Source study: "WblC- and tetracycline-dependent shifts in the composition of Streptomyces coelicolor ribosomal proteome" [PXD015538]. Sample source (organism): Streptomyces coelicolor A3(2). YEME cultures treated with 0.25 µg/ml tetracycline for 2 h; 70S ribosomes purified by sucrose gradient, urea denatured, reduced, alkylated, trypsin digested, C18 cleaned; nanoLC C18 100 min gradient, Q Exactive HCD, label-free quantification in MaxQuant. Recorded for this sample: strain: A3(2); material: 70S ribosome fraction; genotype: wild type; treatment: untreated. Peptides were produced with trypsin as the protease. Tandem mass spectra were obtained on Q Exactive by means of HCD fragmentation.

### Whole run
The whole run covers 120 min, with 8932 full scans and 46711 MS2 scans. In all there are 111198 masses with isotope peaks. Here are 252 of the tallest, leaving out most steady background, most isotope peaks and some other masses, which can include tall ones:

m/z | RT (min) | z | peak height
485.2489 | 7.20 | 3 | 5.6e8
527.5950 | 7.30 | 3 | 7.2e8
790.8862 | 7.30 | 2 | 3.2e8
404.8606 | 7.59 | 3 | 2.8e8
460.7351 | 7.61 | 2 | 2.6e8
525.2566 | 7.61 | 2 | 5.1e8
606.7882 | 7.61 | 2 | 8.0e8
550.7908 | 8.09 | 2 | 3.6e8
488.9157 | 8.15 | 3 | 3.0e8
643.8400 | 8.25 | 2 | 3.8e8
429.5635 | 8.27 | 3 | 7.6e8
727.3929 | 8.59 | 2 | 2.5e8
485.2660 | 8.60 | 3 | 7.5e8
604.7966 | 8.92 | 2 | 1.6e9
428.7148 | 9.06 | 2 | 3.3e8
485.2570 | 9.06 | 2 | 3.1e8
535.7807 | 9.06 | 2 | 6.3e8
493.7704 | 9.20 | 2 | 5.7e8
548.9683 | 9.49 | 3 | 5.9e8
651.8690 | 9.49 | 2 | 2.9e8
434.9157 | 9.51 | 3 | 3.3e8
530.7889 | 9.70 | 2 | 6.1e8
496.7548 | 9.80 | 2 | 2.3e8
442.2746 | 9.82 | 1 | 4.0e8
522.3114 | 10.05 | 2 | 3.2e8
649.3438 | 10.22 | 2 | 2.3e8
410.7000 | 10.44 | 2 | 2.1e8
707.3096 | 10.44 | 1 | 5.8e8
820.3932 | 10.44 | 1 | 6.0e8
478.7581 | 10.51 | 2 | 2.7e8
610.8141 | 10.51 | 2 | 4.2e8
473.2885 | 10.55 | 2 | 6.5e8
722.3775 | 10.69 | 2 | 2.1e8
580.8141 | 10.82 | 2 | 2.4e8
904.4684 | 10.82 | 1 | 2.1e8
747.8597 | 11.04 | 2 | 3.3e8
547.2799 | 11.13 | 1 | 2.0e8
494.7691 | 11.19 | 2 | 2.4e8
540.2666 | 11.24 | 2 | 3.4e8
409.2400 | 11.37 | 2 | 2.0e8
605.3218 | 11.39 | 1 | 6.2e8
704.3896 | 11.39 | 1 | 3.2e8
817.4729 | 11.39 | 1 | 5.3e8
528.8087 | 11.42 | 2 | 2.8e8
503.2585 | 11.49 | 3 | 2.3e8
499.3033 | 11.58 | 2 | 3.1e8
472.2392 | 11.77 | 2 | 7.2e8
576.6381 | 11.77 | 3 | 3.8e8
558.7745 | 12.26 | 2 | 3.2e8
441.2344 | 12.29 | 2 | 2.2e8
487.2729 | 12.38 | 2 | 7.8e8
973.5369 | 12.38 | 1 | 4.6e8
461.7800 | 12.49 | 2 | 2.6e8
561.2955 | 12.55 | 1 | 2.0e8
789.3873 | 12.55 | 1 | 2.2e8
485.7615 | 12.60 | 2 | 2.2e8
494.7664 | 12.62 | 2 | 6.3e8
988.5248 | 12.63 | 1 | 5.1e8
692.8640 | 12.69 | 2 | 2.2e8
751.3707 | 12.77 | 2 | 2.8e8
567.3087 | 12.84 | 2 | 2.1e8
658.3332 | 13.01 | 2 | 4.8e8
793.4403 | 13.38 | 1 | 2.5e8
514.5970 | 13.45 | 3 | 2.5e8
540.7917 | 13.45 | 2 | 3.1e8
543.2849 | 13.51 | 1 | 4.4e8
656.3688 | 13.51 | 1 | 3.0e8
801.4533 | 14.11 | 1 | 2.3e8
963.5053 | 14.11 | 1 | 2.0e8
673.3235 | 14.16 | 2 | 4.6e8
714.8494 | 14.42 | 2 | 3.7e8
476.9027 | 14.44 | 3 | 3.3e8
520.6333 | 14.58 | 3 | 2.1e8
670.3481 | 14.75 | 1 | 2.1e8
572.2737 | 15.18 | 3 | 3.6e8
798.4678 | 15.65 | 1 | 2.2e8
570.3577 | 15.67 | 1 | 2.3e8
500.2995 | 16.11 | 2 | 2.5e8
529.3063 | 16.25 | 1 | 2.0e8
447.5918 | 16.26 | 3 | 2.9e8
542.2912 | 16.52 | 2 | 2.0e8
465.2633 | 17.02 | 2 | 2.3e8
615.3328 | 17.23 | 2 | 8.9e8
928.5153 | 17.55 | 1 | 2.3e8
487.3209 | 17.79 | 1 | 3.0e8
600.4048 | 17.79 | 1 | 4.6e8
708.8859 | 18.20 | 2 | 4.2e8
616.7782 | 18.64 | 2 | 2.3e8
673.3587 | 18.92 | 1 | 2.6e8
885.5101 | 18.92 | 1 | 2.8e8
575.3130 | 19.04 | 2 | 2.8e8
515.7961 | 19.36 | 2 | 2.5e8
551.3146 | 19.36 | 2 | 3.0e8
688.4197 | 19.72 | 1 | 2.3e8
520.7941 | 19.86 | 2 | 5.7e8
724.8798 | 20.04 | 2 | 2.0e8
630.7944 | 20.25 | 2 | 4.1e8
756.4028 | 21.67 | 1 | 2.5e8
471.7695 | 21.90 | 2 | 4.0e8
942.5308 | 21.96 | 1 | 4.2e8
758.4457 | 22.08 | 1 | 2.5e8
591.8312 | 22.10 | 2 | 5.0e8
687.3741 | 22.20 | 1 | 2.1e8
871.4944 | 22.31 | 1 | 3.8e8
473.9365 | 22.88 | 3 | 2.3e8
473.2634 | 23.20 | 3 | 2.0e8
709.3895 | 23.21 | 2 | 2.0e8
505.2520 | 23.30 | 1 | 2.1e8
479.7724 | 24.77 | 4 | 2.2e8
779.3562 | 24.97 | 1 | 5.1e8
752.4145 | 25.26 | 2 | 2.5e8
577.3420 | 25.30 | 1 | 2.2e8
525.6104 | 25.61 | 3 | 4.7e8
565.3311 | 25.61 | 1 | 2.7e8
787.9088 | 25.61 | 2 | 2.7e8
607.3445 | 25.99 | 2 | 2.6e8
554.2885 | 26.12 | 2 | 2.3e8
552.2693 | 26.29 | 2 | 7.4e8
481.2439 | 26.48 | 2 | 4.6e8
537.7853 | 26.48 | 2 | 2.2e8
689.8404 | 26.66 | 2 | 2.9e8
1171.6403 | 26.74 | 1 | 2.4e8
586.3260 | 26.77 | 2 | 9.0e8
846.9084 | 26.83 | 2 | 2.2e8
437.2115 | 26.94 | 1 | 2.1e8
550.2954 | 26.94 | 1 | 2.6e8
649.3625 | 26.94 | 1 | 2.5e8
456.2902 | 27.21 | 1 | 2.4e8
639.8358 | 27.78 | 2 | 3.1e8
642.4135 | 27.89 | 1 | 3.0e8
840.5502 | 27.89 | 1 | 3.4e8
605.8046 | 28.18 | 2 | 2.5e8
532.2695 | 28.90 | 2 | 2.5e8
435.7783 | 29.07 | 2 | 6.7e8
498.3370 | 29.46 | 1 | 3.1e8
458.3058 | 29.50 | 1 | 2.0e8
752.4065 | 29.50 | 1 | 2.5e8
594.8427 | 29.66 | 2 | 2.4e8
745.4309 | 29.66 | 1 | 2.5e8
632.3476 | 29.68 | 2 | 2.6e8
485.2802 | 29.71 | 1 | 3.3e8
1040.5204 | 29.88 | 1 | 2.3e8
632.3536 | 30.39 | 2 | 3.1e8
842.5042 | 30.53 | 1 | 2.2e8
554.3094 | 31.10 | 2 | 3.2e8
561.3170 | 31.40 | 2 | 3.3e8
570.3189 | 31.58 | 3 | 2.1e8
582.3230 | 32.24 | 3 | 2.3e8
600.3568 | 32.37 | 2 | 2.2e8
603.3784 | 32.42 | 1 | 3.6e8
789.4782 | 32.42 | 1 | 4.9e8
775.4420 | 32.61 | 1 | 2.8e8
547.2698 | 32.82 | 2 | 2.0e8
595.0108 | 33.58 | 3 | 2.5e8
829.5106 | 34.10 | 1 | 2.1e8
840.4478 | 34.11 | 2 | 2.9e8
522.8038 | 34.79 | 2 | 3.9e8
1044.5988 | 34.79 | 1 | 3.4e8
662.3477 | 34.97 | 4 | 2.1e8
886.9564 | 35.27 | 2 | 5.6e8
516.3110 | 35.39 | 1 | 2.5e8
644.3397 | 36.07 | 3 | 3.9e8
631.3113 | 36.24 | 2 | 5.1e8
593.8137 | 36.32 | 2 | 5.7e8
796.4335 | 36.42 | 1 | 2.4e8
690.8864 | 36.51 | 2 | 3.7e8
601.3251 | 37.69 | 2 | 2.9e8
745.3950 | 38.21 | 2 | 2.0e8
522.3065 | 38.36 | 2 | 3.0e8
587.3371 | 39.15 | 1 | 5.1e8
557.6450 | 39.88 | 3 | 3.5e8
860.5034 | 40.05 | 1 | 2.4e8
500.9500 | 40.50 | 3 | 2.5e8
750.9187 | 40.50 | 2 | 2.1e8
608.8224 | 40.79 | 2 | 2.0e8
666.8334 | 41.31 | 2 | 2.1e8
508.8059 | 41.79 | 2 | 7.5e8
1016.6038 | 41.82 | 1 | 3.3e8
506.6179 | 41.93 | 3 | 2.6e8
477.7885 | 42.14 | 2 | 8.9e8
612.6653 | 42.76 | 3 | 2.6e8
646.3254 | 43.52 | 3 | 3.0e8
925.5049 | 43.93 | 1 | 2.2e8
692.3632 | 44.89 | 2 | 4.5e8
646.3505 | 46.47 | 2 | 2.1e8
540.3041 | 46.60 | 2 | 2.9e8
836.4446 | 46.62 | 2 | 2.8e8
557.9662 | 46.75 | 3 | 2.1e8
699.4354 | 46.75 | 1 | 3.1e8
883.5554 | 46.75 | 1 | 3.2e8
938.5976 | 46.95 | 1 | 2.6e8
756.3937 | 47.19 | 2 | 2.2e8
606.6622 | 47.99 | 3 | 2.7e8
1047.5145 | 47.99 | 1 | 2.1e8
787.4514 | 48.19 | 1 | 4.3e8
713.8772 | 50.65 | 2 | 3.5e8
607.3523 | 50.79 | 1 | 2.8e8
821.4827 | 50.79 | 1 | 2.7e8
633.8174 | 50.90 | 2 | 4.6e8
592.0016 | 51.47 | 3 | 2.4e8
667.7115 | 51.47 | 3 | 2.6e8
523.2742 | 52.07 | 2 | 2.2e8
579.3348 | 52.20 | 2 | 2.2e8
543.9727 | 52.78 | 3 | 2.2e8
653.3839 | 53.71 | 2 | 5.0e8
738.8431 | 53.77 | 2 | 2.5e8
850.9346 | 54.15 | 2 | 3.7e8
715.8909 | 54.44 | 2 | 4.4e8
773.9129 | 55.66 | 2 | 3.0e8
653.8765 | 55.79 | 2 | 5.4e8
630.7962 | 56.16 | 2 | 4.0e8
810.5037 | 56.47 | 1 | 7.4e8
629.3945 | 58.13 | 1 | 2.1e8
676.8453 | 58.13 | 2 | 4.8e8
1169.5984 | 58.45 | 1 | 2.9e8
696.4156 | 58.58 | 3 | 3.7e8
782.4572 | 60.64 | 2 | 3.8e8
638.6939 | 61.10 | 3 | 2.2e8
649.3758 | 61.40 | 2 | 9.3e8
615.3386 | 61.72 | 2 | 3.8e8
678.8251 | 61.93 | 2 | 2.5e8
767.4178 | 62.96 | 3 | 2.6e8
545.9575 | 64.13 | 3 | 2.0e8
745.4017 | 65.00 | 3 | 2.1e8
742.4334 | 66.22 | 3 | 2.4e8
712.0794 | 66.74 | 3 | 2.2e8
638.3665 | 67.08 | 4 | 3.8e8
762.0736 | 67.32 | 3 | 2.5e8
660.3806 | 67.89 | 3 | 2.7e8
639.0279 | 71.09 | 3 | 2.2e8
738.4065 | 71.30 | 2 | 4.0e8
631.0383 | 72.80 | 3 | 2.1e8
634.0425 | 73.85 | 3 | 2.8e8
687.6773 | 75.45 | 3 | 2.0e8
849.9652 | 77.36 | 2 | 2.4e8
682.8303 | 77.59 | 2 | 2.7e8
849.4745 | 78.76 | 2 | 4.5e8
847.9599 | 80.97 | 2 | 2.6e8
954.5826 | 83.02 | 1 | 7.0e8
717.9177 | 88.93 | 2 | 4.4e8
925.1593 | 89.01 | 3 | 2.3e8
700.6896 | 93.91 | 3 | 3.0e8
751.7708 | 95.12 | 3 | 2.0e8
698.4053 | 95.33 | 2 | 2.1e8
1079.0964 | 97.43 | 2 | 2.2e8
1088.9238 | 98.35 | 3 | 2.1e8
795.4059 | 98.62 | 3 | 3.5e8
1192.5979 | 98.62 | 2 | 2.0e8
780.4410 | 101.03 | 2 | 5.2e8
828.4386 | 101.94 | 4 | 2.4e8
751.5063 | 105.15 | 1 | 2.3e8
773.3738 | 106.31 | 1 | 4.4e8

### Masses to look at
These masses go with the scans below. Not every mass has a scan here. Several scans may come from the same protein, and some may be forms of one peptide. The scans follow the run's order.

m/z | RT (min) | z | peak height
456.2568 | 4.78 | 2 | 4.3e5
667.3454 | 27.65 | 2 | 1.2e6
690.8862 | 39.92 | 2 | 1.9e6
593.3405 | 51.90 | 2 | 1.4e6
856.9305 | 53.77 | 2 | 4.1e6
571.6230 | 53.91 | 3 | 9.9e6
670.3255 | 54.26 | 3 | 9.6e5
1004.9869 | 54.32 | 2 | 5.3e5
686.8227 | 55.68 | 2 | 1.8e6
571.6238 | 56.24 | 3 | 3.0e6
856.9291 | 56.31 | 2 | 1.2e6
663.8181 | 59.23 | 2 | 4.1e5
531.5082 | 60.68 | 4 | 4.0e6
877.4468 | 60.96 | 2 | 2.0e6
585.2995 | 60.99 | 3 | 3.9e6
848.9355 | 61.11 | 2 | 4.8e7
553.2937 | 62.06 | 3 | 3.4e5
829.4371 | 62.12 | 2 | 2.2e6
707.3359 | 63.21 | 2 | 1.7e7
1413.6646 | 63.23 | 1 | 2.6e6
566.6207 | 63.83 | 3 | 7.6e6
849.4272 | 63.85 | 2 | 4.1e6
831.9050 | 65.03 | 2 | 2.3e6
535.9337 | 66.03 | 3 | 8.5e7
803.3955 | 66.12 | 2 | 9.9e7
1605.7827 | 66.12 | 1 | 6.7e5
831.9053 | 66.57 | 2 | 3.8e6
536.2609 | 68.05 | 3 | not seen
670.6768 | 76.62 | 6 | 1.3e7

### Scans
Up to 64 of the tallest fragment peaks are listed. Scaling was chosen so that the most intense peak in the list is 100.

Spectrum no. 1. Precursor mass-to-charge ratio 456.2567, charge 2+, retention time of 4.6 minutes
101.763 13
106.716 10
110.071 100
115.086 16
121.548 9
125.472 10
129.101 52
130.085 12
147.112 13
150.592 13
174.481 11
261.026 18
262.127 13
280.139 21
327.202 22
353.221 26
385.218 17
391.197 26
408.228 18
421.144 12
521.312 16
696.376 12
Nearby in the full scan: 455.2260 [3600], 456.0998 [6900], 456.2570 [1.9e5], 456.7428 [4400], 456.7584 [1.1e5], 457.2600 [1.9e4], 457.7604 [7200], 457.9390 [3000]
Fragment assignments: y_1 +K at 147.112, y_3 +PM[Oxidation] at 391.197, y_6++ +HKL at 385.218, b_3 +AAH at 280.139, b_4 +K at 408.228, b_5 +L at 521.312, y_1-H2O at 129.101, y_1-NH3 at 130.085, y_6-CH4SO++ at 353.221, b_3-H2O at 262.127, a_2 at 115.086, Imm-H at 110.071
Assignment: AAHKLPM[Oxidation]K (secure, 99%)
Protein: Large ribosomal subunit protein uL16 (rplP, Q9L0D3)

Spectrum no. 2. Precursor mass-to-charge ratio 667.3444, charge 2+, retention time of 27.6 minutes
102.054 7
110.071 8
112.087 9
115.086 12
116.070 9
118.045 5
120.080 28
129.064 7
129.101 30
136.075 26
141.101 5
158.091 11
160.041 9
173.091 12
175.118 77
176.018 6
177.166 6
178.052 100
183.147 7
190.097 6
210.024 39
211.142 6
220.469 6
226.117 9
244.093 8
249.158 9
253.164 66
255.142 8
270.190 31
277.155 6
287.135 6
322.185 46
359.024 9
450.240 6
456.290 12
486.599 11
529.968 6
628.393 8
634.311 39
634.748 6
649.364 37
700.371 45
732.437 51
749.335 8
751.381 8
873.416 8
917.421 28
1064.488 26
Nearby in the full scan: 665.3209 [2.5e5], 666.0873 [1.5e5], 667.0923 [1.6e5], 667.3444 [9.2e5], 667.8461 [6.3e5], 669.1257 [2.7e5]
Fragment assignments: y_1 +R at 175.118, y_6 at 634.311, y_7 +D at 749.335, y_9 +PA at 917.421, y_10 +F at 1064.488, b_2 +LR at 270.190, b_6 at 700.371, y_1-NH3 at 158.091, y_2-NH3 at 287.135, b_2-NH3 at 253.164, Imm-E at 102.054, Imm-R-NH3 at 112.087, Imm-F at 120.080
Assignment: LRFPADTTGAER (probable, 90%)
Protein: ABC transporter ATP-binding protein (SCO1806, Q9AJX1)

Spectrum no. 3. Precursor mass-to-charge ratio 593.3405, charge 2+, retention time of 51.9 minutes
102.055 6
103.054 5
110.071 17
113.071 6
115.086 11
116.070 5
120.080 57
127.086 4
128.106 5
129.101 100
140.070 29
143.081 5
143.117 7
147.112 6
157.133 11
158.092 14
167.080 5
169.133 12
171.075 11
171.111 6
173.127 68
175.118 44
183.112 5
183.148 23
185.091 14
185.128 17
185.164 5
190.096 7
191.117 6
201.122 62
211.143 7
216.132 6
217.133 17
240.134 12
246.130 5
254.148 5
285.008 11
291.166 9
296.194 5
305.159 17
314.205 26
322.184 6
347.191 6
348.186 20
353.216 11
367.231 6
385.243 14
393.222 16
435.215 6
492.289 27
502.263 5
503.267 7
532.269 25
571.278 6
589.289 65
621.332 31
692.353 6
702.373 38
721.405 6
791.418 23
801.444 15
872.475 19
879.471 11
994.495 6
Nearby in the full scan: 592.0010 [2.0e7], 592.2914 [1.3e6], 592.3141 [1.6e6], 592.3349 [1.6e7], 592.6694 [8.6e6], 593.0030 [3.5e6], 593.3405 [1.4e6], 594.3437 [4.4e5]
Fragment assignments: y_1 +K at 147.112, y_3 +SG at 291.166, y_4 +G at 348.186, y_5 +S at 435.215, y_6 +P at 532.269, y_7 +G at 589.289, y_8 +I at 702.373, y_9 +V at 801.444, y_10 +A at 872.475, b_2 +SL at 201.122, b_3 +I at 314.205, b_4 +A at 385.243, y_1-H2O at 129.101, y_7-H2O at 571.278, b_2-H2O at 183.112, b_3-H2O at 296.194, b_4-H2O at 367.231, a_2 at 173.127
Assignment: SLIAVIGPSGSGK (secure, 99%)
Protein: ABC transporter ATP-binding protein (SCO1806, Q9AJX1)

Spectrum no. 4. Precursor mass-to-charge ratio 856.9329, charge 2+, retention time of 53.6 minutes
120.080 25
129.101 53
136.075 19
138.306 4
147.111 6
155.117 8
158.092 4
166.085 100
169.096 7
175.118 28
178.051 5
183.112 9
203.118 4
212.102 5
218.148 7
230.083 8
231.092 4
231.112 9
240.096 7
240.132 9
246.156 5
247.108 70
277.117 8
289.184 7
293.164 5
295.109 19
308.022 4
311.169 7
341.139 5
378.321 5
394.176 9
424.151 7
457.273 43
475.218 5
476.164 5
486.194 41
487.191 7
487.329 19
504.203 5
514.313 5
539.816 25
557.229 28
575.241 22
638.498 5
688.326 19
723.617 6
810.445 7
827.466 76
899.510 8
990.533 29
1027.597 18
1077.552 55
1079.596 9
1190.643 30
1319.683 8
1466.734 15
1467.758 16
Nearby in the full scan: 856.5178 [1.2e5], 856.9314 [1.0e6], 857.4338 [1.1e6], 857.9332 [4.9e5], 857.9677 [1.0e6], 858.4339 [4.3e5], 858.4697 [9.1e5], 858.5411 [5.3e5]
Fragment assignments: y_1 +R at 175.118, y_2 +A at 246.156, y_4 +KI at 487.329, y_7 +PNE at 827.466, y_8 +Y at 990.533, y_9 +S at 1077.552, y_10 +L at 1190.643, y_11 +E at 1319.683, y_12 +F at 1466.734, b_2 +VM[Oxidation] at 247.108, b_3 +F at 394.176, y_1-NH3 at 158.092, y_7-NH3 at 810.445, b_2-CH4SO at 183.112, M[Oxidation]FE internal at 424.151, YPNE internal at 504.203, Imm-F at 120.080, Imm-Y at 136.075
Assignment: VM[Oxidation]FELSYPNEKIAR (secure, 99%)
Protein: Large ribosomal subunit protein uL16 (rplP, Q9L0D3)

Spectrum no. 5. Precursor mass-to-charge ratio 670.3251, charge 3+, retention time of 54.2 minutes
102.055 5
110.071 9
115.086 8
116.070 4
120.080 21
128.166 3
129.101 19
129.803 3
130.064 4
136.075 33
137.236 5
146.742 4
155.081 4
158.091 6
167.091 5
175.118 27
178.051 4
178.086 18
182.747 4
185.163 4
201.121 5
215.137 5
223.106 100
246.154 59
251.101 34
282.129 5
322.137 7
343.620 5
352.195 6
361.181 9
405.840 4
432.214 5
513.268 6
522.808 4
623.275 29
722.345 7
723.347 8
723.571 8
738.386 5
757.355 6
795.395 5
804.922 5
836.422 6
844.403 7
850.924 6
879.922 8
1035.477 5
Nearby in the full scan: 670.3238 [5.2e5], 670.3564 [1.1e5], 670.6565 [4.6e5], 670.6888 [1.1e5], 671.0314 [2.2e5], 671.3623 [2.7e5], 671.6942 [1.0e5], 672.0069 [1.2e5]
Fragment assignments: y_1 +R at 175.118, y_2 +A at 246.154, y_3 +D at 361.181, y_5 +FD at 623.275, y_6 +V at 722.345, b_2 +SY at 251.101, b_3 +A at 322.137, y_1-NH3 at 158.091, a_2 at 223.106, Imm-E at 102.055, Imm-F at 120.080, Imm-Y at 136.075
Assignment: SYALGRDPQGELVFDDAR (probable, 90%)
Protein: ABC transporter ATP-binding protein (SCO1806, Q9AJX1)

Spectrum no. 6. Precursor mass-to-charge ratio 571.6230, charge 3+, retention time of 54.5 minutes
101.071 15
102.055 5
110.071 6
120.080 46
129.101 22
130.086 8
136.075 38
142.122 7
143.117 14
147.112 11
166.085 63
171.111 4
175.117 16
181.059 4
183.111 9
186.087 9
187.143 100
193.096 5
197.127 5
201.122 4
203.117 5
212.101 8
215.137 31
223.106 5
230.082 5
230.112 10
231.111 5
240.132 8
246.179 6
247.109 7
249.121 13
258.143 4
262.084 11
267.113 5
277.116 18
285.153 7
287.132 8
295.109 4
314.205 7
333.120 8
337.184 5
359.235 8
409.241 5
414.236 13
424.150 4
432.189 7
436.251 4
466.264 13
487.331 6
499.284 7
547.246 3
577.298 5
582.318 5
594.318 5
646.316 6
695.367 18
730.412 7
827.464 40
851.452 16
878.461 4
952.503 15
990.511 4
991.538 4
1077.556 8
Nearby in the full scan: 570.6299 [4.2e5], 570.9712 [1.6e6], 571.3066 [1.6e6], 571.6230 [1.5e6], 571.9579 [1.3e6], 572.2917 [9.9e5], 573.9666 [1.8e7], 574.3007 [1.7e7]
Same neutral mass as scan 4, in a different charge state. The peaks in common include scan 4's b_2, y_1, y_4, y_7 and y_9.
Fragment assignments: y_1 +R at 175.117, y_3 +IA at 359.235, y_4 +K at 487.331, y_6 +NE at 730.412, y_7 +P at 827.464, y_7++ at 414.236, y_9 +SY at 1077.556, b_2 +VM[Oxidation] at 247.109, b_2-CH4SO at 183.111, M[Oxidation]FE internal at 424.150, PNEKI internal at 582.318, Imm-E at 102.055, Imm-F at 120.080, Imm-Y at 136.075
Assignment: VM[Oxidation]FELSYPNEKIAR (secure, 99%)
Protein: Large ribosomal subunit protein uL16 (rplP, Q9L0D3)
Another precursor seems to contribute: TLVANM[Oxidation]ITGVTQGYVK, charge 3, m/z 570.97; its peaks: y_1 at 147.112, b_2 at 215.137, y_2 at 246.179, b_3 at 314.205, y_3 at 409.241, y_4 at 466.264, b_5 at 499.284, y_5 at 594.318, b_6 at 646.316, y_6 at 695.367, y_8 at 851.452, y_9 at 952.503

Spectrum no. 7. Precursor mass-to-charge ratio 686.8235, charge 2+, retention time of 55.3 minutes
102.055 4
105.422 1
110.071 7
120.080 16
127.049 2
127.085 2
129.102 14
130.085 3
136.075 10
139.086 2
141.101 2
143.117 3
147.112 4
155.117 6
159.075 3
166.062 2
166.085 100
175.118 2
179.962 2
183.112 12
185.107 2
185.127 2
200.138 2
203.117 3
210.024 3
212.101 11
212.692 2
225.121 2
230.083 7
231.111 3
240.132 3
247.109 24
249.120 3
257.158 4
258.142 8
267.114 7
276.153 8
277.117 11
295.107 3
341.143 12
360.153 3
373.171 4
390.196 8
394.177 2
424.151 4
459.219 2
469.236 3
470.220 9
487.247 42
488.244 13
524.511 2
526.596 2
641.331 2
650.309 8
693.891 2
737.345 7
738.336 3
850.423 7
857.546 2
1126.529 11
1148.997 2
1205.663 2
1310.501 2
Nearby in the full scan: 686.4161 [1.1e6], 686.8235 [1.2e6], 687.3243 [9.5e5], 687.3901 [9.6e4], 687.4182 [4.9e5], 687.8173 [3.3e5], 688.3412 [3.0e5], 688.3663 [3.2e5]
Against scan 6, this peptide measures about 340.21 Da lighter. Shared peaks include that scan's b_2. Moved by the same mass: scan 6's y_4 to 147.112 (y_1 here), y_6 to 390.196 (y_3 here), y_7 to 487.247 (y_4 here), y_9 to 737.345 (y_6 here).
Fragment assignments: y_1 +K at 147.112, y_2 +E at 276.153, y_3 +N at 390.196, y_4 +P at 487.247, y_5 +Y at 650.309, y_6 +S at 737.345, y_7 +L at 850.423, y_9 +FE at 1126.529, b_2 +VM[Oxidation] at 247.109, b_3 +F at 394.177, y_1-H2O at 129.102, y_1-NH3 at 130.085, y_2-H2O at 258.142, y_3-NH3 at 373.171, y_4-H2O at 469.236, y_4-NH3 at 470.220, b_2-CH4SO at 183.112, b_4-CH4SO at 459.219, PNE internal at 341.143, M[Oxidation]FE internal at 424.151, Imm-E at 102.055, Imm-F at 120.080, Imm-Y at 136.075
Assignment: VM[Oxidation]FELSYPNEK (secure, 99%)
Protein: Large ribosomal subunit protein uL16 (rplP, Q9L0D3)

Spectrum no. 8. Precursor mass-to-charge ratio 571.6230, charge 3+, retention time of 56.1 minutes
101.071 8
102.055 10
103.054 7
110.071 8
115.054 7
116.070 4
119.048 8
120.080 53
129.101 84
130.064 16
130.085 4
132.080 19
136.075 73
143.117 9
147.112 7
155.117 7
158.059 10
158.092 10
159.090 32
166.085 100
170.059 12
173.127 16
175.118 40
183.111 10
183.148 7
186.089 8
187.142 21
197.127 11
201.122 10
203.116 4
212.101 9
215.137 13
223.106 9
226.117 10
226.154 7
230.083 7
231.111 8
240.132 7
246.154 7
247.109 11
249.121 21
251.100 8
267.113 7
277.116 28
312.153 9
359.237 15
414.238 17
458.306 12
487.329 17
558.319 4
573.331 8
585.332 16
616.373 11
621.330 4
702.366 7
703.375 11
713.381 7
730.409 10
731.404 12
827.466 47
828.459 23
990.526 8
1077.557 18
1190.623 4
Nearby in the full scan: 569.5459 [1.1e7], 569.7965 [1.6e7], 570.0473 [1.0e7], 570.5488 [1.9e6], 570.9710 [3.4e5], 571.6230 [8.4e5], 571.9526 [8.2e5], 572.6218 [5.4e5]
Same precursor as scan 6, but 2 min later. The peaks in common include scan 6's b_2, y_1, y_3, y_4, y_6, y_7, y_7++ and y_9.
Fragment assignments: y_1 +R at 175.118, y_2 +A at 246.154, y_3 +I at 359.237, y_4 +K at 487.329, y_5 +E at 616.373, y_6 +N at 730.409, y_7 +P at 827.466, y_7++ at 414.238, y_8 +Y at 990.526, y_9 +S at 1077.557, b_2 +VM[Oxidation] at 247.109, y_1-NH3 at 158.092, y_6-NH3 at 713.381, b_2-CH4SO at 183.111, Imm-E at 102.055, Imm-F at 120.080, Imm-Y at 136.075
Assignment: VM[Oxidation]FELSYPNEKIAR (secure, 99%)
Protein: Large ribosomal subunit protein uL16 (rplP, Q9L0D3)

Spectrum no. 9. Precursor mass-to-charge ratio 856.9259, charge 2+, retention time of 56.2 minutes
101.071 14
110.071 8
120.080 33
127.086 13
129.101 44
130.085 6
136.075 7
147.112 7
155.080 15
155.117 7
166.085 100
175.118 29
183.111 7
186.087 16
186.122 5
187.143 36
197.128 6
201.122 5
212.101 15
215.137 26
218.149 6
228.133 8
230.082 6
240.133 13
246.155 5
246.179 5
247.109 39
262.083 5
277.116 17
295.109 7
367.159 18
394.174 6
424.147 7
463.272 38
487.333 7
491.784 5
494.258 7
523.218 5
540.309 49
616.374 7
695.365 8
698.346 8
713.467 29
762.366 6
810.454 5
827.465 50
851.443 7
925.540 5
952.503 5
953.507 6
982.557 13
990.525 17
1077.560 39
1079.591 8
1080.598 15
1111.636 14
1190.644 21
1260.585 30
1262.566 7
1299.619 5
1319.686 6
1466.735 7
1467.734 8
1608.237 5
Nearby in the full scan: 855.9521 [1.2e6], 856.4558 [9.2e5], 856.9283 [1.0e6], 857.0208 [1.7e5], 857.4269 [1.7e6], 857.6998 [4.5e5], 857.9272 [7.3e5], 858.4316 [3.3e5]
The same neutral mass as scan 6, at another charge, but 2 min later. Shared peaks include that scan's b_2, y_1, y_4, y_7 and y_9.
Fragment assignments: y_1 +R at 175.118, y_2 +A at 246.155, y_4 +KI at 487.333, y_5 +E at 616.374, y_7 +PN at 827.465, y_8 +Y at 990.525, y_9 +S at 1077.560, y_10 +L at 1190.644, y_11 +E at 1319.686, y_12 +F at 1466.735, b_2 +VM[Oxidation] at 247.109, b_3 +F at 394.174, b_4 +E at 523.218, y_7-NH3 at 810.454, b_2-CH4SO at 183.111, M[Oxidation]FE internal at 424.147, Imm-F at 120.080, Imm-Y at 136.075, y_12 13C at 1467.734
Assignment: VM[Oxidation]FELSYPNEKIAR (probable, 90%)
Protein: Large ribosomal subunit protein uL16 (rplP, Q9L0D3)

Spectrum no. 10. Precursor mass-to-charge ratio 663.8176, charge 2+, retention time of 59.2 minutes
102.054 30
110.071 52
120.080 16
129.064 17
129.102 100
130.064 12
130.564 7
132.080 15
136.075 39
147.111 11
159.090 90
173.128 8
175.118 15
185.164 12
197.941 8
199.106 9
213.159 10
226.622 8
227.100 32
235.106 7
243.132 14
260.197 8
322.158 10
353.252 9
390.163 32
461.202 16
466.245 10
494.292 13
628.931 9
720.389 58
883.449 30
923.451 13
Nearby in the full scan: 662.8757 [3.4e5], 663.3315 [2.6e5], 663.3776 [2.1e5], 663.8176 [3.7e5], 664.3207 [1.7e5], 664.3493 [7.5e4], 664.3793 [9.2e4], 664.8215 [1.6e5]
Fragment assignments: y_1 +K at 147.111, y_2 +L at 260.197, y_4 +YA at 494.292, y_6 +PE at 720.389, y_7 +Y at 883.449, b_2 +AG at 129.064, y_1-H2O at 129.102, YPE internal at 390.163, PEYA internal at 461.202, Imm-E at 102.054, Imm-Y at 136.075, Imm-W at 159.090
Assignment: AGEWYPEYALK (secure, 99%)
Protein: Glucanase (SCO2838, Q9RDB3)

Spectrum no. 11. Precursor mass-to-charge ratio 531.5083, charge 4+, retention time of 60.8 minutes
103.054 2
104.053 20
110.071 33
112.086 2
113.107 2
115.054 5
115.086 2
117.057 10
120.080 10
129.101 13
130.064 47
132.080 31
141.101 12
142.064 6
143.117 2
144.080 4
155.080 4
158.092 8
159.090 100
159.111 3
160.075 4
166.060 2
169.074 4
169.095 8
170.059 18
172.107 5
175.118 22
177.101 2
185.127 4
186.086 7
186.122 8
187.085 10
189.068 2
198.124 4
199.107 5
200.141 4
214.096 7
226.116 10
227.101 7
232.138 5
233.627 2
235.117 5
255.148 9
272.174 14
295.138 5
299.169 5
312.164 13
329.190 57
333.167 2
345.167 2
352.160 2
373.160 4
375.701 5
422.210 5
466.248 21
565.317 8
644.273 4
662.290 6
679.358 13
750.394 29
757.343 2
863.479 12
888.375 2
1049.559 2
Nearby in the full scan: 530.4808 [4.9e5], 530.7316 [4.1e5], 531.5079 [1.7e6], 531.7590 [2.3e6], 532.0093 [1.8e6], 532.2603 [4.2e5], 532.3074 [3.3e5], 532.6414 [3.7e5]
Fragment assignments: y_1 +R at 175.118, y_2 +G at 232.138, y_3 +P at 329.190, y_4 +H at 466.248, y_4++ at 233.627, y_5 +V at 565.317, y_6 +N at 679.358, y_7 +A at 750.394, y_7++ at 375.701, y_8 +I at 863.479, y_9 +W at 1049.559, b_1 +[Carbamidomethyl]-M at 189.068, b_7 at 662.290, b_9 +PE at 888.375, y_1-NH3 at 158.092, y_3-NH3 at 312.164, b_7-H2O at 644.273, PG internal at 155.080, IA internal at 185.127, AN internal at 186.086, GK internal at 186.122, PE-CO internal at 199.107, PE internal at 227.101, HP internal at 235.117, IAN internal at 299.169, WW-CO internal at 345.167, WW internal at 373.160, ANVH internal at 422.210, Imm-M at 104.053, Imm-H at 110.071, Imm-R-NH3 at 112.086, Imm-W at 159.090
Assignment: [Carbamidomethyl]-MGSGKGSPEWWIANVHPGR (uncertain, 60%); alternatively MGSGK[Carbamidomethyl]GSPEWWIANVHPGR (outside chance, 10%); alternatively something unlisted (outside chance, 30%)
The peaks do not settle the modification site.
Protein: Large ribosomal subunit protein uL16 (rplP, Q9L0D3), if the peptide is right

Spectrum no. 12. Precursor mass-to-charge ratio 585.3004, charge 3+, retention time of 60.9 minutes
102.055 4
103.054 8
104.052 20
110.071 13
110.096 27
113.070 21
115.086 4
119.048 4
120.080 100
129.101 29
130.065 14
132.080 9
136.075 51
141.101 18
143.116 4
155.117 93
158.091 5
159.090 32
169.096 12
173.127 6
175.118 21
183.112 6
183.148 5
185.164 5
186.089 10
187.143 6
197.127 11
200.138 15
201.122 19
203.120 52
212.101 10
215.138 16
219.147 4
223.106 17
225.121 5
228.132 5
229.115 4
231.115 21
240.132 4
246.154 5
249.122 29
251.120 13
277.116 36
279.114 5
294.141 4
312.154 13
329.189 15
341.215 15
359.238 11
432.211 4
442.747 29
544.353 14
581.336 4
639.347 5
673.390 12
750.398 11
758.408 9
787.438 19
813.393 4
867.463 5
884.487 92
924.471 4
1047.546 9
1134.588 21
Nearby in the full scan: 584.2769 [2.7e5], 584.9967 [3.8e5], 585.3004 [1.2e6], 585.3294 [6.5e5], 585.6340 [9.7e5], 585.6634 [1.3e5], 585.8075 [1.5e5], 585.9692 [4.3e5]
Compared with scan 8, the neutral mass is about 41.03 Da heavier. Shared peaks include scan 8's y_1, y_2 and y_3.
Fragment assignments: y_1 +R at 175.118, y_2 +A at 246.154, y_3 +I at 359.238, y_4 +K[Carbamidomethyl] at 544.353, y_5 +E at 673.390, y_6 +N at 787.438, y_7 +P at 884.487, y_7++ at 442.747, y_8 +Y at 1047.546, y_9 +S at 1134.588, b_2 +VM at 231.115, y_1-NH3 at 158.091, y_7-NH3 at 867.463, a_2 at 203.120, LS-CO internal at 173.127, LS-H2O internal at 183.112, LS internal at 201.122, PN internal at 212.101, FE-CO internal at 249.122, MF-CO internal at 251.120, FE internal at 277.116, MF internal at 279.114, Imm-E at 102.055, Imm-M at 104.052, Imm-F at 120.080, Imm-Y at 136.075
Assignment: VMFELSYPNEK[Carbamidomethyl]IAR (probable, 90%)
Protein: Large ribosomal subunit protein uL16 (rplP, Q9L0D3)

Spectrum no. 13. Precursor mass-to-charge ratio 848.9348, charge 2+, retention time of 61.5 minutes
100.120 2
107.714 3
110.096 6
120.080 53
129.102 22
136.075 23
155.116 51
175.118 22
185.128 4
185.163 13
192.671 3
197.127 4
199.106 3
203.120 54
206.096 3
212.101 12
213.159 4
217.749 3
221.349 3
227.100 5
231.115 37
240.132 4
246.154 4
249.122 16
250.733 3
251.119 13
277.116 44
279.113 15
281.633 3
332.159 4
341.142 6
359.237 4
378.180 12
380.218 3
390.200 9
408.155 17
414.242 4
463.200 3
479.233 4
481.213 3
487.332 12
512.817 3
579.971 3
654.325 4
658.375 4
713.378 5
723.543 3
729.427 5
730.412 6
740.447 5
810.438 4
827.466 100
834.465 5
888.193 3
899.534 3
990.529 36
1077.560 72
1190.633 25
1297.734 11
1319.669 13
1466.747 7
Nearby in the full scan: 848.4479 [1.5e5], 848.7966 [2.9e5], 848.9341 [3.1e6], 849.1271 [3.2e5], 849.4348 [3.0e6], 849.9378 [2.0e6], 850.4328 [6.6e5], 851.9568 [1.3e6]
Against scan 12, this peptide measures about 57.02 Da lighter. Recurring here: that scan's b_2, y_1, y_2 and y_3. Shifted by that mass, divided by the ion's charge: scan 12's y_4 to 487.332, y_6 to 730.412, y_7 to 827.466, y_7++ to 414.242, y_8 to 990.529.
Fragment assignments: y_1 +R at 175.118, y_2 +A at 246.154, y_3 +I at 359.237, y_4 +K at 487.332, y_6 +NE at 730.412, y_7 +P at 827.466, y_7++ at 414.242, y_8 +Y at 990.529, y_9 +S at 1077.560, y_10 +L at 1190.633, y_12 +FE at 1466.747, b_2 +VM at 231.115, b_3 +F at 378.180, y_7-NH3 at 810.438, a_2 at 203.120, IA internal at 185.128, PN internal at 212.101, FE-CO internal at 249.122, MF-CO internal at 251.119, FE internal at 277.116, MF internal at 279.113, PNE internal at 341.142, FEL internal at 390.200, MFE internal at 408.155, Imm-F at 120.080, Imm-Y at 136.075
Assignment: VMFELSYPNEKIAR (secure, 99%)
Protein: Large ribosomal subunit protein uL16 (rplP, Q9L0D3)

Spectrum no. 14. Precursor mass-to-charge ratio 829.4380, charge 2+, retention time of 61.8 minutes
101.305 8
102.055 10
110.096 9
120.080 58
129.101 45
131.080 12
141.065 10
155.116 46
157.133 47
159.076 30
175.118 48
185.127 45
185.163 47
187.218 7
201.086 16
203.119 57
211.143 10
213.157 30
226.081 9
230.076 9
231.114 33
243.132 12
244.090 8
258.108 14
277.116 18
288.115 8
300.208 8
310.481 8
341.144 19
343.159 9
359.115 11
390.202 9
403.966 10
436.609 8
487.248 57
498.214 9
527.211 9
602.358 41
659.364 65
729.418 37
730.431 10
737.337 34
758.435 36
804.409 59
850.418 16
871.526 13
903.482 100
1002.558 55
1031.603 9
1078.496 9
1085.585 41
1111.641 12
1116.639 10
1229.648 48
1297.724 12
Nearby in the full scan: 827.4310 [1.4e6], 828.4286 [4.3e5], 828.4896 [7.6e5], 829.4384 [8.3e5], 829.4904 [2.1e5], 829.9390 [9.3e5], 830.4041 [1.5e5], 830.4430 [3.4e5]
Fragment assignments: y_1 +R at 175.118, y_5 at 602.358, y_7 +SD at 804.409, y_8 +V at 903.482, y_9 +V at 1002.558, b_2 +AL at 185.127, a_2 at 157.133, NDL internal at 343.159, END internal at 359.115, Imm-E at 102.055
Assignment: ALENDLVVSDLQVSR (probable, 90%)
Protein: ABC transporter ATP-binding protein (SCO1806, Q9AJX1)

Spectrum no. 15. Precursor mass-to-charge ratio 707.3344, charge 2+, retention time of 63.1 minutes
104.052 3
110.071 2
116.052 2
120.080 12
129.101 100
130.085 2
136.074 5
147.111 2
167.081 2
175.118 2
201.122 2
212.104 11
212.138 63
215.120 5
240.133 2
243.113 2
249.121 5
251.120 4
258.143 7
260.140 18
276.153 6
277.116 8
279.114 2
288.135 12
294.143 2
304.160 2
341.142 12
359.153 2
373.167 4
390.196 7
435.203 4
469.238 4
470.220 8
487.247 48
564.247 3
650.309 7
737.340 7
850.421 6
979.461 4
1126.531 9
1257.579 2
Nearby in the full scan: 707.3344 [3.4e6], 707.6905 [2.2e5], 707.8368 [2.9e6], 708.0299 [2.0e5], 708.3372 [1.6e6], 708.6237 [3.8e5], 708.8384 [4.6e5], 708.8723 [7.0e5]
Against scan 7, the neutral mass is about 41.02 Da heavier. The peaks in common include that scan's y_1, y_2, y_3, y_4, y_5, y_6, y_7 and y_9. Moved by the same mass: that scan's b_2 to 288.135, b_3 to 435.203.
Fragment assignments: y_1 +K at 147.111, y_2 +E at 276.153, y_3 +N at 390.196, y_4 +P at 487.247, y_5 +Y at 650.309, y_6 +S at 737.340, y_7 +L at 850.421, y_8 +E at 979.461, y_9 +F at 1126.531, y_10 +M at 1257.579, b_2 +[Carbamidomethyl]-VM at 288.135, b_3 +F at 435.203, b_4 +E at 564.247, y_1-NH3 at 130.085, y_2-H2O at 258.143, y_3-NH3 at 373.167, y_4-H2O at 469.238, y_4-NH3 at 470.220, a_1 at 129.101, a_2 at 260.140, LS internal at 201.122, FE-CO internal at 249.121, MF-CO internal at 251.120, FE internal at 277.116, MF internal at 279.114, PNE internal at 341.142, Imm-M at 104.052, Imm-F at 120.080, Imm-Y at 136.074
Assignment: [Carbamidomethyl]-VMFELSYPNEK (probable, 90%)
Protein: Large ribosomal subunit protein uL16 (rplP, Q9L0D3)

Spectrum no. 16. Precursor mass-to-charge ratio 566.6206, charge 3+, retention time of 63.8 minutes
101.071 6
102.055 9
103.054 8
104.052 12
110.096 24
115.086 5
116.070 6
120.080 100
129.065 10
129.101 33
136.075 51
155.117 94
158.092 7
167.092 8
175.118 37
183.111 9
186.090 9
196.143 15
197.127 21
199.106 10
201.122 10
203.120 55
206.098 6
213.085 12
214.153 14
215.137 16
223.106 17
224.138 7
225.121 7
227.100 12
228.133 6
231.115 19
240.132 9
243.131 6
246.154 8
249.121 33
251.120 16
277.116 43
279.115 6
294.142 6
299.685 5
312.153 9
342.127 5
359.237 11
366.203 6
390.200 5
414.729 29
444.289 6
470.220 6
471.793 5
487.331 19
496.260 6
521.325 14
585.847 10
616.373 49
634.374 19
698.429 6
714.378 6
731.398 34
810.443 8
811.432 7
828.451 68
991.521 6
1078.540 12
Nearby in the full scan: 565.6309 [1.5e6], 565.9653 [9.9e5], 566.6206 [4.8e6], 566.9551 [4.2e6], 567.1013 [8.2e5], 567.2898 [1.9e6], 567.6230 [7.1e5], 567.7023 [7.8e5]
Against scan 13, the neutral mass is about 0.98 Da heavier. The peaks in common include scan 13's b_2, y_1, y_2, y_3 and y_4. Moved by the same mass, divided by the ion's charge: scan 13's y_6 to 731.398, y_7 to 828.451, y_7++ to 414.729, y_8 to 991.521, y_9 to 1078.540.
Fragment assignments: y_1 +R at 175.118, y_2 +A at 246.154, y_3 +I at 359.237, y_4 +K at 487.331, y_5 +E at 616.373, y_6 +N[Deamidated] at 731.398, y_6++ at 366.203, y_7 +P at 828.451, y_7++ at 414.729, y_8 +Y at 991.521, y_8++ at 496.260, y_9 +S at 1078.540, b_2 +VM at 231.115, y_1-NH3 at 158.092, y_5-H2O++ at 299.685, y_6-NH3 at 714.378, y_7-H2O at 810.443, y_7-NH3 at 811.432, a_2 at 203.120, LS-H2O internal at 183.111, LS internal at 201.122, PN[Deamidated] internal at 213.085, EL-CO internal at 215.137, EL-H2O internal at 225.121, EL internal at 243.131, FE-CO internal at 249.121, MF-CO internal at 251.120, FE internal at 277.116, MF internal at 279.115, PN[Deamidated]E internal at 342.127, FEL internal at 390.200, PN[Deamidated]EK internal at 470.220, Imm-E at 102.055, Imm-M at 104.052, Imm-F at 120.080, Imm-Y at 136.075
Assignment: VMFELSYPN[Deamidated]EKIAR (secure, 99%)
Protein: Large ribosomal subunit protein uL16 (rplP, Q9L0D3)

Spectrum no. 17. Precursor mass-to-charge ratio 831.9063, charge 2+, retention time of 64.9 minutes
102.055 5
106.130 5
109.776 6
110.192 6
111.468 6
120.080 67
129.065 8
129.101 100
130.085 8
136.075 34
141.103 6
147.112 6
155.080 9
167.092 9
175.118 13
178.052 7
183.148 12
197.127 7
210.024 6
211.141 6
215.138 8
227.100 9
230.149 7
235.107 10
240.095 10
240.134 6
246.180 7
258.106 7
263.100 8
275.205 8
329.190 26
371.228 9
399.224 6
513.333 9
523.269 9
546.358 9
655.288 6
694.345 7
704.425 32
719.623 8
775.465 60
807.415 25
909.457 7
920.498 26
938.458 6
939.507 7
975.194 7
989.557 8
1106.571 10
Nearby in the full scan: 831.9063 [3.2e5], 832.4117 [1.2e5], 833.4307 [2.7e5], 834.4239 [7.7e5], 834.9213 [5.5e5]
Fragment assignments: y_1 +R at 175.118, y_3 +PG at 329.190, y_4 +H[Carbamidomethyl] at 523.269, y_7 +ANV at 807.415, y_8 +I at 920.498, y_9 +W at 1106.571, Imm-E at 102.055
Assignment: GSPEWWIANVH[Carbamidomethyl]PGR (uncertain, 40%); alternatively something unlisted (uncertain, 60%)
Protein: Large ribosomal subunit protein uL16 (rplP, Q9L0D3), if the peptide is right

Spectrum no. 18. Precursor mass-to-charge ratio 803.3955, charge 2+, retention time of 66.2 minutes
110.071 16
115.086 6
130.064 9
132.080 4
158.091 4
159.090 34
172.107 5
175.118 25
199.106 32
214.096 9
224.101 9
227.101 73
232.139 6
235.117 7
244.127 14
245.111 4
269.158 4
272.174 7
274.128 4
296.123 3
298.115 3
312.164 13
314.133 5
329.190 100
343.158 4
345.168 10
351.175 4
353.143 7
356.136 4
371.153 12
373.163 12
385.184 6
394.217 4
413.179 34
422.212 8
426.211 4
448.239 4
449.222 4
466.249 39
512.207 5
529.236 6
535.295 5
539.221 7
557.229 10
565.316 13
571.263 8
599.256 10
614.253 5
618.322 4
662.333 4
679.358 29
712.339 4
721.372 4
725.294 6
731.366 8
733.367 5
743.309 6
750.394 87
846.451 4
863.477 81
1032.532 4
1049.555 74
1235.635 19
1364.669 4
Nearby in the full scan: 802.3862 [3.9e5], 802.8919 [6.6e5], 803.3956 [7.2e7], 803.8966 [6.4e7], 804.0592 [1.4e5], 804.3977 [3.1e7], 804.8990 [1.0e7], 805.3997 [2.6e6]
Fragment assignments: y_1 +R at 175.118, y_2 +G at 232.139, y_3 +P at 329.190, y_4 +H at 466.249, y_5 +V at 565.316, y_6 +N at 679.358, y_7 +A at 750.394, y_8 +I at 863.477, y_9 +W at 1049.555, y_10 +W at 1235.635, y_10++ at 618.322, y_11 +E at 1364.669, y_12++ +P at 731.366, b_4 at 371.153, b_5 +W at 557.229, b_6 +W at 743.309, y_1-NH3 at 158.091, y_3-NH3 at 312.164, y_4-H2O at 448.239, y_4-NH3 at 449.222, y_6-NH3 at 662.333, y_7-NH3 at 733.367, y_8-NH3 at 846.451, y_9-NH3 at 1032.532, b_3-H2O at 224.101, b_4-H2O at 353.143, b_5-H2O at 539.221, b_6-H2O at 725.294, a_4 at 343.158, a_5 at 529.236, PE-CO internal at 199.106, PE internal at 227.101, HP internal at 235.117, SPE-H2O internal at 296.123, SPE internal at 314.133, WW-CO internal at 345.168, NVH internal at 351.175, WW internal at 373.163, PEW internal at 413.179, ANVH internal at 422.212, PEWW internal at 599.256, PEWWI internal at 712.339, Imm-H at 110.071, Imm-W at 159.090
Assignment: GSPEWWIANVHPGR (secure, 99%)
Protein: Large ribosomal subunit protein uL16 (rplP, Q9L0D3)

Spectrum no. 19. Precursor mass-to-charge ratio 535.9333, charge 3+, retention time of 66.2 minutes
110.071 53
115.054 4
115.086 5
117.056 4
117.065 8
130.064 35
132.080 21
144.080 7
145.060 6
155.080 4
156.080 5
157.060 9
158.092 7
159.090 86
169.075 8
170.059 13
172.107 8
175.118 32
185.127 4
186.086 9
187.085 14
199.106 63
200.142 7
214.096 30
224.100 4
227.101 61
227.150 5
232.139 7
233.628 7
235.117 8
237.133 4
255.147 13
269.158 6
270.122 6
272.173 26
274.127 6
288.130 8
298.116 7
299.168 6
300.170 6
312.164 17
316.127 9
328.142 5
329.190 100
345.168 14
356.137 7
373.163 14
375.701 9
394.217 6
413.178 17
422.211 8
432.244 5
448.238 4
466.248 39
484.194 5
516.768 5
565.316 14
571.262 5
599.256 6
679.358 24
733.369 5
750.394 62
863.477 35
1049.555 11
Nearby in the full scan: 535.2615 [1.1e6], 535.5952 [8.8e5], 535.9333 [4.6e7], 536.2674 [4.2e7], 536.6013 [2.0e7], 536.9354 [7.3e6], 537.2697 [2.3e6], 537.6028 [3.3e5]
Same neutral mass as scan 18, at another charge and at about the same time. Shared peaks include scan 18's y_2, y_3, y_4, y_5, y_6, y_7, y_8 and y_9.
Fragment assignments: y_1 +R at 175.118, y_2 +G at 232.139, y_3 +P at 329.190, y_4 +H at 466.248, y_4++ at 233.628, y_5 +V at 565.316, y_6 +N at 679.358, y_7 +A at 750.394, y_7++ at 375.701, y_8 +I at 863.477, y_8++ at 432.244, y_9 +W at 1049.555, b_2 +GS at 145.060, y_1-NH3 at 158.092, y_3-NH3 at 312.164, y_4-H2O at 448.238, y_7-NH3 at 733.369, y_9-NH3++ at 516.768, b_3-H2O at 224.100, a_2 at 117.065, PG internal at 155.080, IA internal at 185.127, AN internal at 186.086, PE-CO internal at 199.106, PE internal at 227.101, HP internal at 235.117, VH internal at 237.133, WI-CO internal at 272.173, EW-CO internal at 288.130, EW-H2O internal at 298.116, IAN internal at 299.168, WI internal at 300.170, EW internal at 316.127, WW-CO internal at 345.168, WW internal at 373.163, PEW internal at 413.178, ANVH internal at 422.211, PEWW internal at 599.256, Imm-H at 110.071, Imm-W at 159.090
Assignment: GSPEWWIANVHPGR (secure, 99%)
Protein: Large ribosomal subunit protein uL16 (rplP, Q9L0D3)

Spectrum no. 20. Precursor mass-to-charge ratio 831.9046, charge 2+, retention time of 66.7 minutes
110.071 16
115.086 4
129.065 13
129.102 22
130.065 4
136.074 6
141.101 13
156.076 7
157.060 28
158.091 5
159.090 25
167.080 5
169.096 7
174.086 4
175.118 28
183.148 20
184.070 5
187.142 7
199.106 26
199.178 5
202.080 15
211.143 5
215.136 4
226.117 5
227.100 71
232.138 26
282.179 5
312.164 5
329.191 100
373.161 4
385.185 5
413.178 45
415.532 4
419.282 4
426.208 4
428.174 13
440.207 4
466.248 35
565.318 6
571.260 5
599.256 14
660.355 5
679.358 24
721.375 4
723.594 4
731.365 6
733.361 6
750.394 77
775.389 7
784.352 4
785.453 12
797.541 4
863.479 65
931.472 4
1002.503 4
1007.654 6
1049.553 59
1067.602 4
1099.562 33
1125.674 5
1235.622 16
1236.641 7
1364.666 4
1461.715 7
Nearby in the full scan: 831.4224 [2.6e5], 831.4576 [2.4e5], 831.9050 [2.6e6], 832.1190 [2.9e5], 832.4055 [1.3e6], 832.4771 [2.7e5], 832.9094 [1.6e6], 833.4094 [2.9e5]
Against scan 19, this peptide measures about 57.02 Da heavier. Recurring here: scan 19's y_2, y_3, y_4, y_5, y_6, y_7, y_8 and y_9. Shifted by that mass: scan 19's b_2 to 202.080.
Fragment assignments: y_1 +R at 175.118, y_2 +G at 232.138, y_3 +P at 329.191, y_4 +H at 466.248, y_5 +V at 565.318, y_6 +N at 679.358, y_7 +A at 750.394, y_8 +I at 863.479, y_9 +W at 1049.553, y_10 +W at 1235.622, y_11 +E at 1364.666, y_12 +P at 1461.715, y_12++ at 731.365, b_2 +[Carbamidomethyl]-GS at 202.080, b_4 +PE at 428.174, y_1-NH3 at 158.091, y_3-NH3 at 312.164, y_7-NH3 at 733.361, b_2-H2O at 184.070, a_2 at 174.086, PE-CO internal at 199.106, PE internal at 227.100, WW internal at 373.161, PEW internal at 413.178, PEWW internal at 599.256, Imm-H at 110.071, Imm-W at 159.090
Assignment: [Carbamidomethyl]-GSPEWWIANVHPGR (favoured, 70%); alternatively something unlisted (outside chance, 30%)
Protein: Large ribosomal subunit protein uL16 (rplP, Q9L0D3), if the peptide is right

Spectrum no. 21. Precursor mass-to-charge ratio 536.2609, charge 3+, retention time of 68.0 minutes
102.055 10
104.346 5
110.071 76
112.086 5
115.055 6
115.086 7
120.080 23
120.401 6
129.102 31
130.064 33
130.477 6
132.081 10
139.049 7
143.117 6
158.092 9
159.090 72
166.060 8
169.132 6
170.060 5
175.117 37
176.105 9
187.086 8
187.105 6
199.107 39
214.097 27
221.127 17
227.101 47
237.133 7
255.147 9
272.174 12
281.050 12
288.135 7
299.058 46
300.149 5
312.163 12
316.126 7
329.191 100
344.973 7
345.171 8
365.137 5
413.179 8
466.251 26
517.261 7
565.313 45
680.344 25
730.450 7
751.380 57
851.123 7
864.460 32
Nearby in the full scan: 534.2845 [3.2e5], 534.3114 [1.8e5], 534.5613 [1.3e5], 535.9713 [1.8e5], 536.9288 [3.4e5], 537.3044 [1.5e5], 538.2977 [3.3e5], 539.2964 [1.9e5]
Compared with scan 19, this peptide measures about 0.98 Da heavier. Recurring here: that scan's y_1, y_3, y_4 and y_5. Shifted by that mass: scan 19's y_6 to 680.344, y_7 to 751.380, y_8 to 864.460.
Fragment assignments: y_1 +R at 175.117, y_3 +PG at 329.191, y_4 +H at 466.251, y_5 +V at 565.313, y_6 +N[Deamidated] at 680.344, y_7 +A at 751.380, y_8 +I at 864.460, y_1-NH3 at 158.092, y_3-NH3 at 312.163, y_9-NH3++ at 517.261, PE-CO internal at 199.107, PE internal at 227.101, VH internal at 237.133, EW internal at 316.126, PEW internal at 413.179, Imm-E at 102.055, Imm-H at 110.071, Imm-R-NH3 at 112.086, Imm-W at 159.090
Assignment: GSPEWWIAN[Deamidated]VHPGR (secure, 99%)
Protein: Large ribosomal subunit protein uL16 (rplP, Q9L0D3)

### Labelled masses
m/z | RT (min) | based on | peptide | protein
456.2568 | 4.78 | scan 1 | AAHKLPM[Oxidation]K | rplP
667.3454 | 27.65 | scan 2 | LRFPADTTGAER | ABC transporter ATP-binding protein (Q9AJX1)
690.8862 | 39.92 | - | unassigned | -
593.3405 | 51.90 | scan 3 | SLIAVIGPSGSGK | ABC transporter ATP-binding protein (Q9AJX1)
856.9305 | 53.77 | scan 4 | VM[Oxidation]FELSYPNEKIAR | rplP
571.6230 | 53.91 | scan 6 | VM[Oxidation]FELSYPNEKIAR | rplP
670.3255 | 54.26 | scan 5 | SYALGRDPQGELVFDDAR | ABC transporter ATP-binding protein (Q9AJX1)
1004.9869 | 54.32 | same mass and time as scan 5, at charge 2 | SYALGRDPQGELVFDDAR | ABC transporter ATP-binding protein (Q9AJX1)
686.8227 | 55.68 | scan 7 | VM[Oxidation]FELSYPNEK | rplP
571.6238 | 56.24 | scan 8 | VM[Oxidation]FELSYPNEKIAR | rplP
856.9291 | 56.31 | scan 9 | VM[Oxidation]FELSYPNEKIAR | rplP
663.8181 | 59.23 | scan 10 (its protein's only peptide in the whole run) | AGEWYPEYALK | Glucanase (Q9RDB3) (rests on one peptide)
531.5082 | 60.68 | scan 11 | [Carbamidomethyl]-MGSGKGSPEWWIANVHPGR (uncertain) | rplP, if the peptide is right
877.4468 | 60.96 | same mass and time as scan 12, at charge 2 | VMFELSYPNEK[Carbamidomethyl]IAR | rplP
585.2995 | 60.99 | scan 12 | VMFELSYPNEK[Carbamidomethyl]IAR | rplP
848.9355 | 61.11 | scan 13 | VMFELSYPNEKIAR | rplP
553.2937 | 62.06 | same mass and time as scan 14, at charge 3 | ALENDLVVSDLQVSR | ABC transporter ATP-binding protein (Q9AJX1)
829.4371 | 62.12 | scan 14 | ALENDLVVSDLQVSR | ABC transporter ATP-binding protein (Q9AJX1)
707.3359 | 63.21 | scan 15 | [Carbamidomethyl]-VMFELSYPNEK | rplP
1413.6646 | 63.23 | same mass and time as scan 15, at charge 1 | [Carbamidomethyl]-VMFELSYPNEK | rplP
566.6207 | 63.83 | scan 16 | VMFELSYPN[Deamidated]EKIAR | rplP
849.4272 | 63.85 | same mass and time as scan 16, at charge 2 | VMFELSYPN[Deamidated]EKIAR | rplP
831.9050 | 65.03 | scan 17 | GSPEWWIANVH[Carbamidomethyl]PGR (only a guess) | rplP, if the peptide is right
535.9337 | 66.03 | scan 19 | GSPEWWIANVHPGR | rplP
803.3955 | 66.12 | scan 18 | GSPEWWIANVHPGR | rplP
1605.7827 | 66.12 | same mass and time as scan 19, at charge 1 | GSPEWWIANVHPGR | rplP
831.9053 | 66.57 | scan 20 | [Carbamidomethyl]-GSPEWWIANVHPGR (uncertain) | rplP, if the peptide is right
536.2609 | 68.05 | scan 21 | GSPEWWIAN[Deamidated]VHPGR | rplP
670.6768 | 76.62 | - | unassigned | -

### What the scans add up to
- Scans 1, 4, 6, 7, 8, 9, 12, 13, 15, 16, 18, 19 and 21: 4 peptides of Large ribosomal subunit protein uL16 (rplP, Q9L0D3). These scans cover residues 88-115 and 121-128 of its 139 residues. Scans 11, 17 and 20 may belong here too.
- Scans 2, 3, 5 and 14: 4 peptides of ABC transporter ATP-binding protein (SCO1806, Q9AJX1). These scans cover residues 24-41, 224-238, 335-347 and 408-419 of its 876 residues.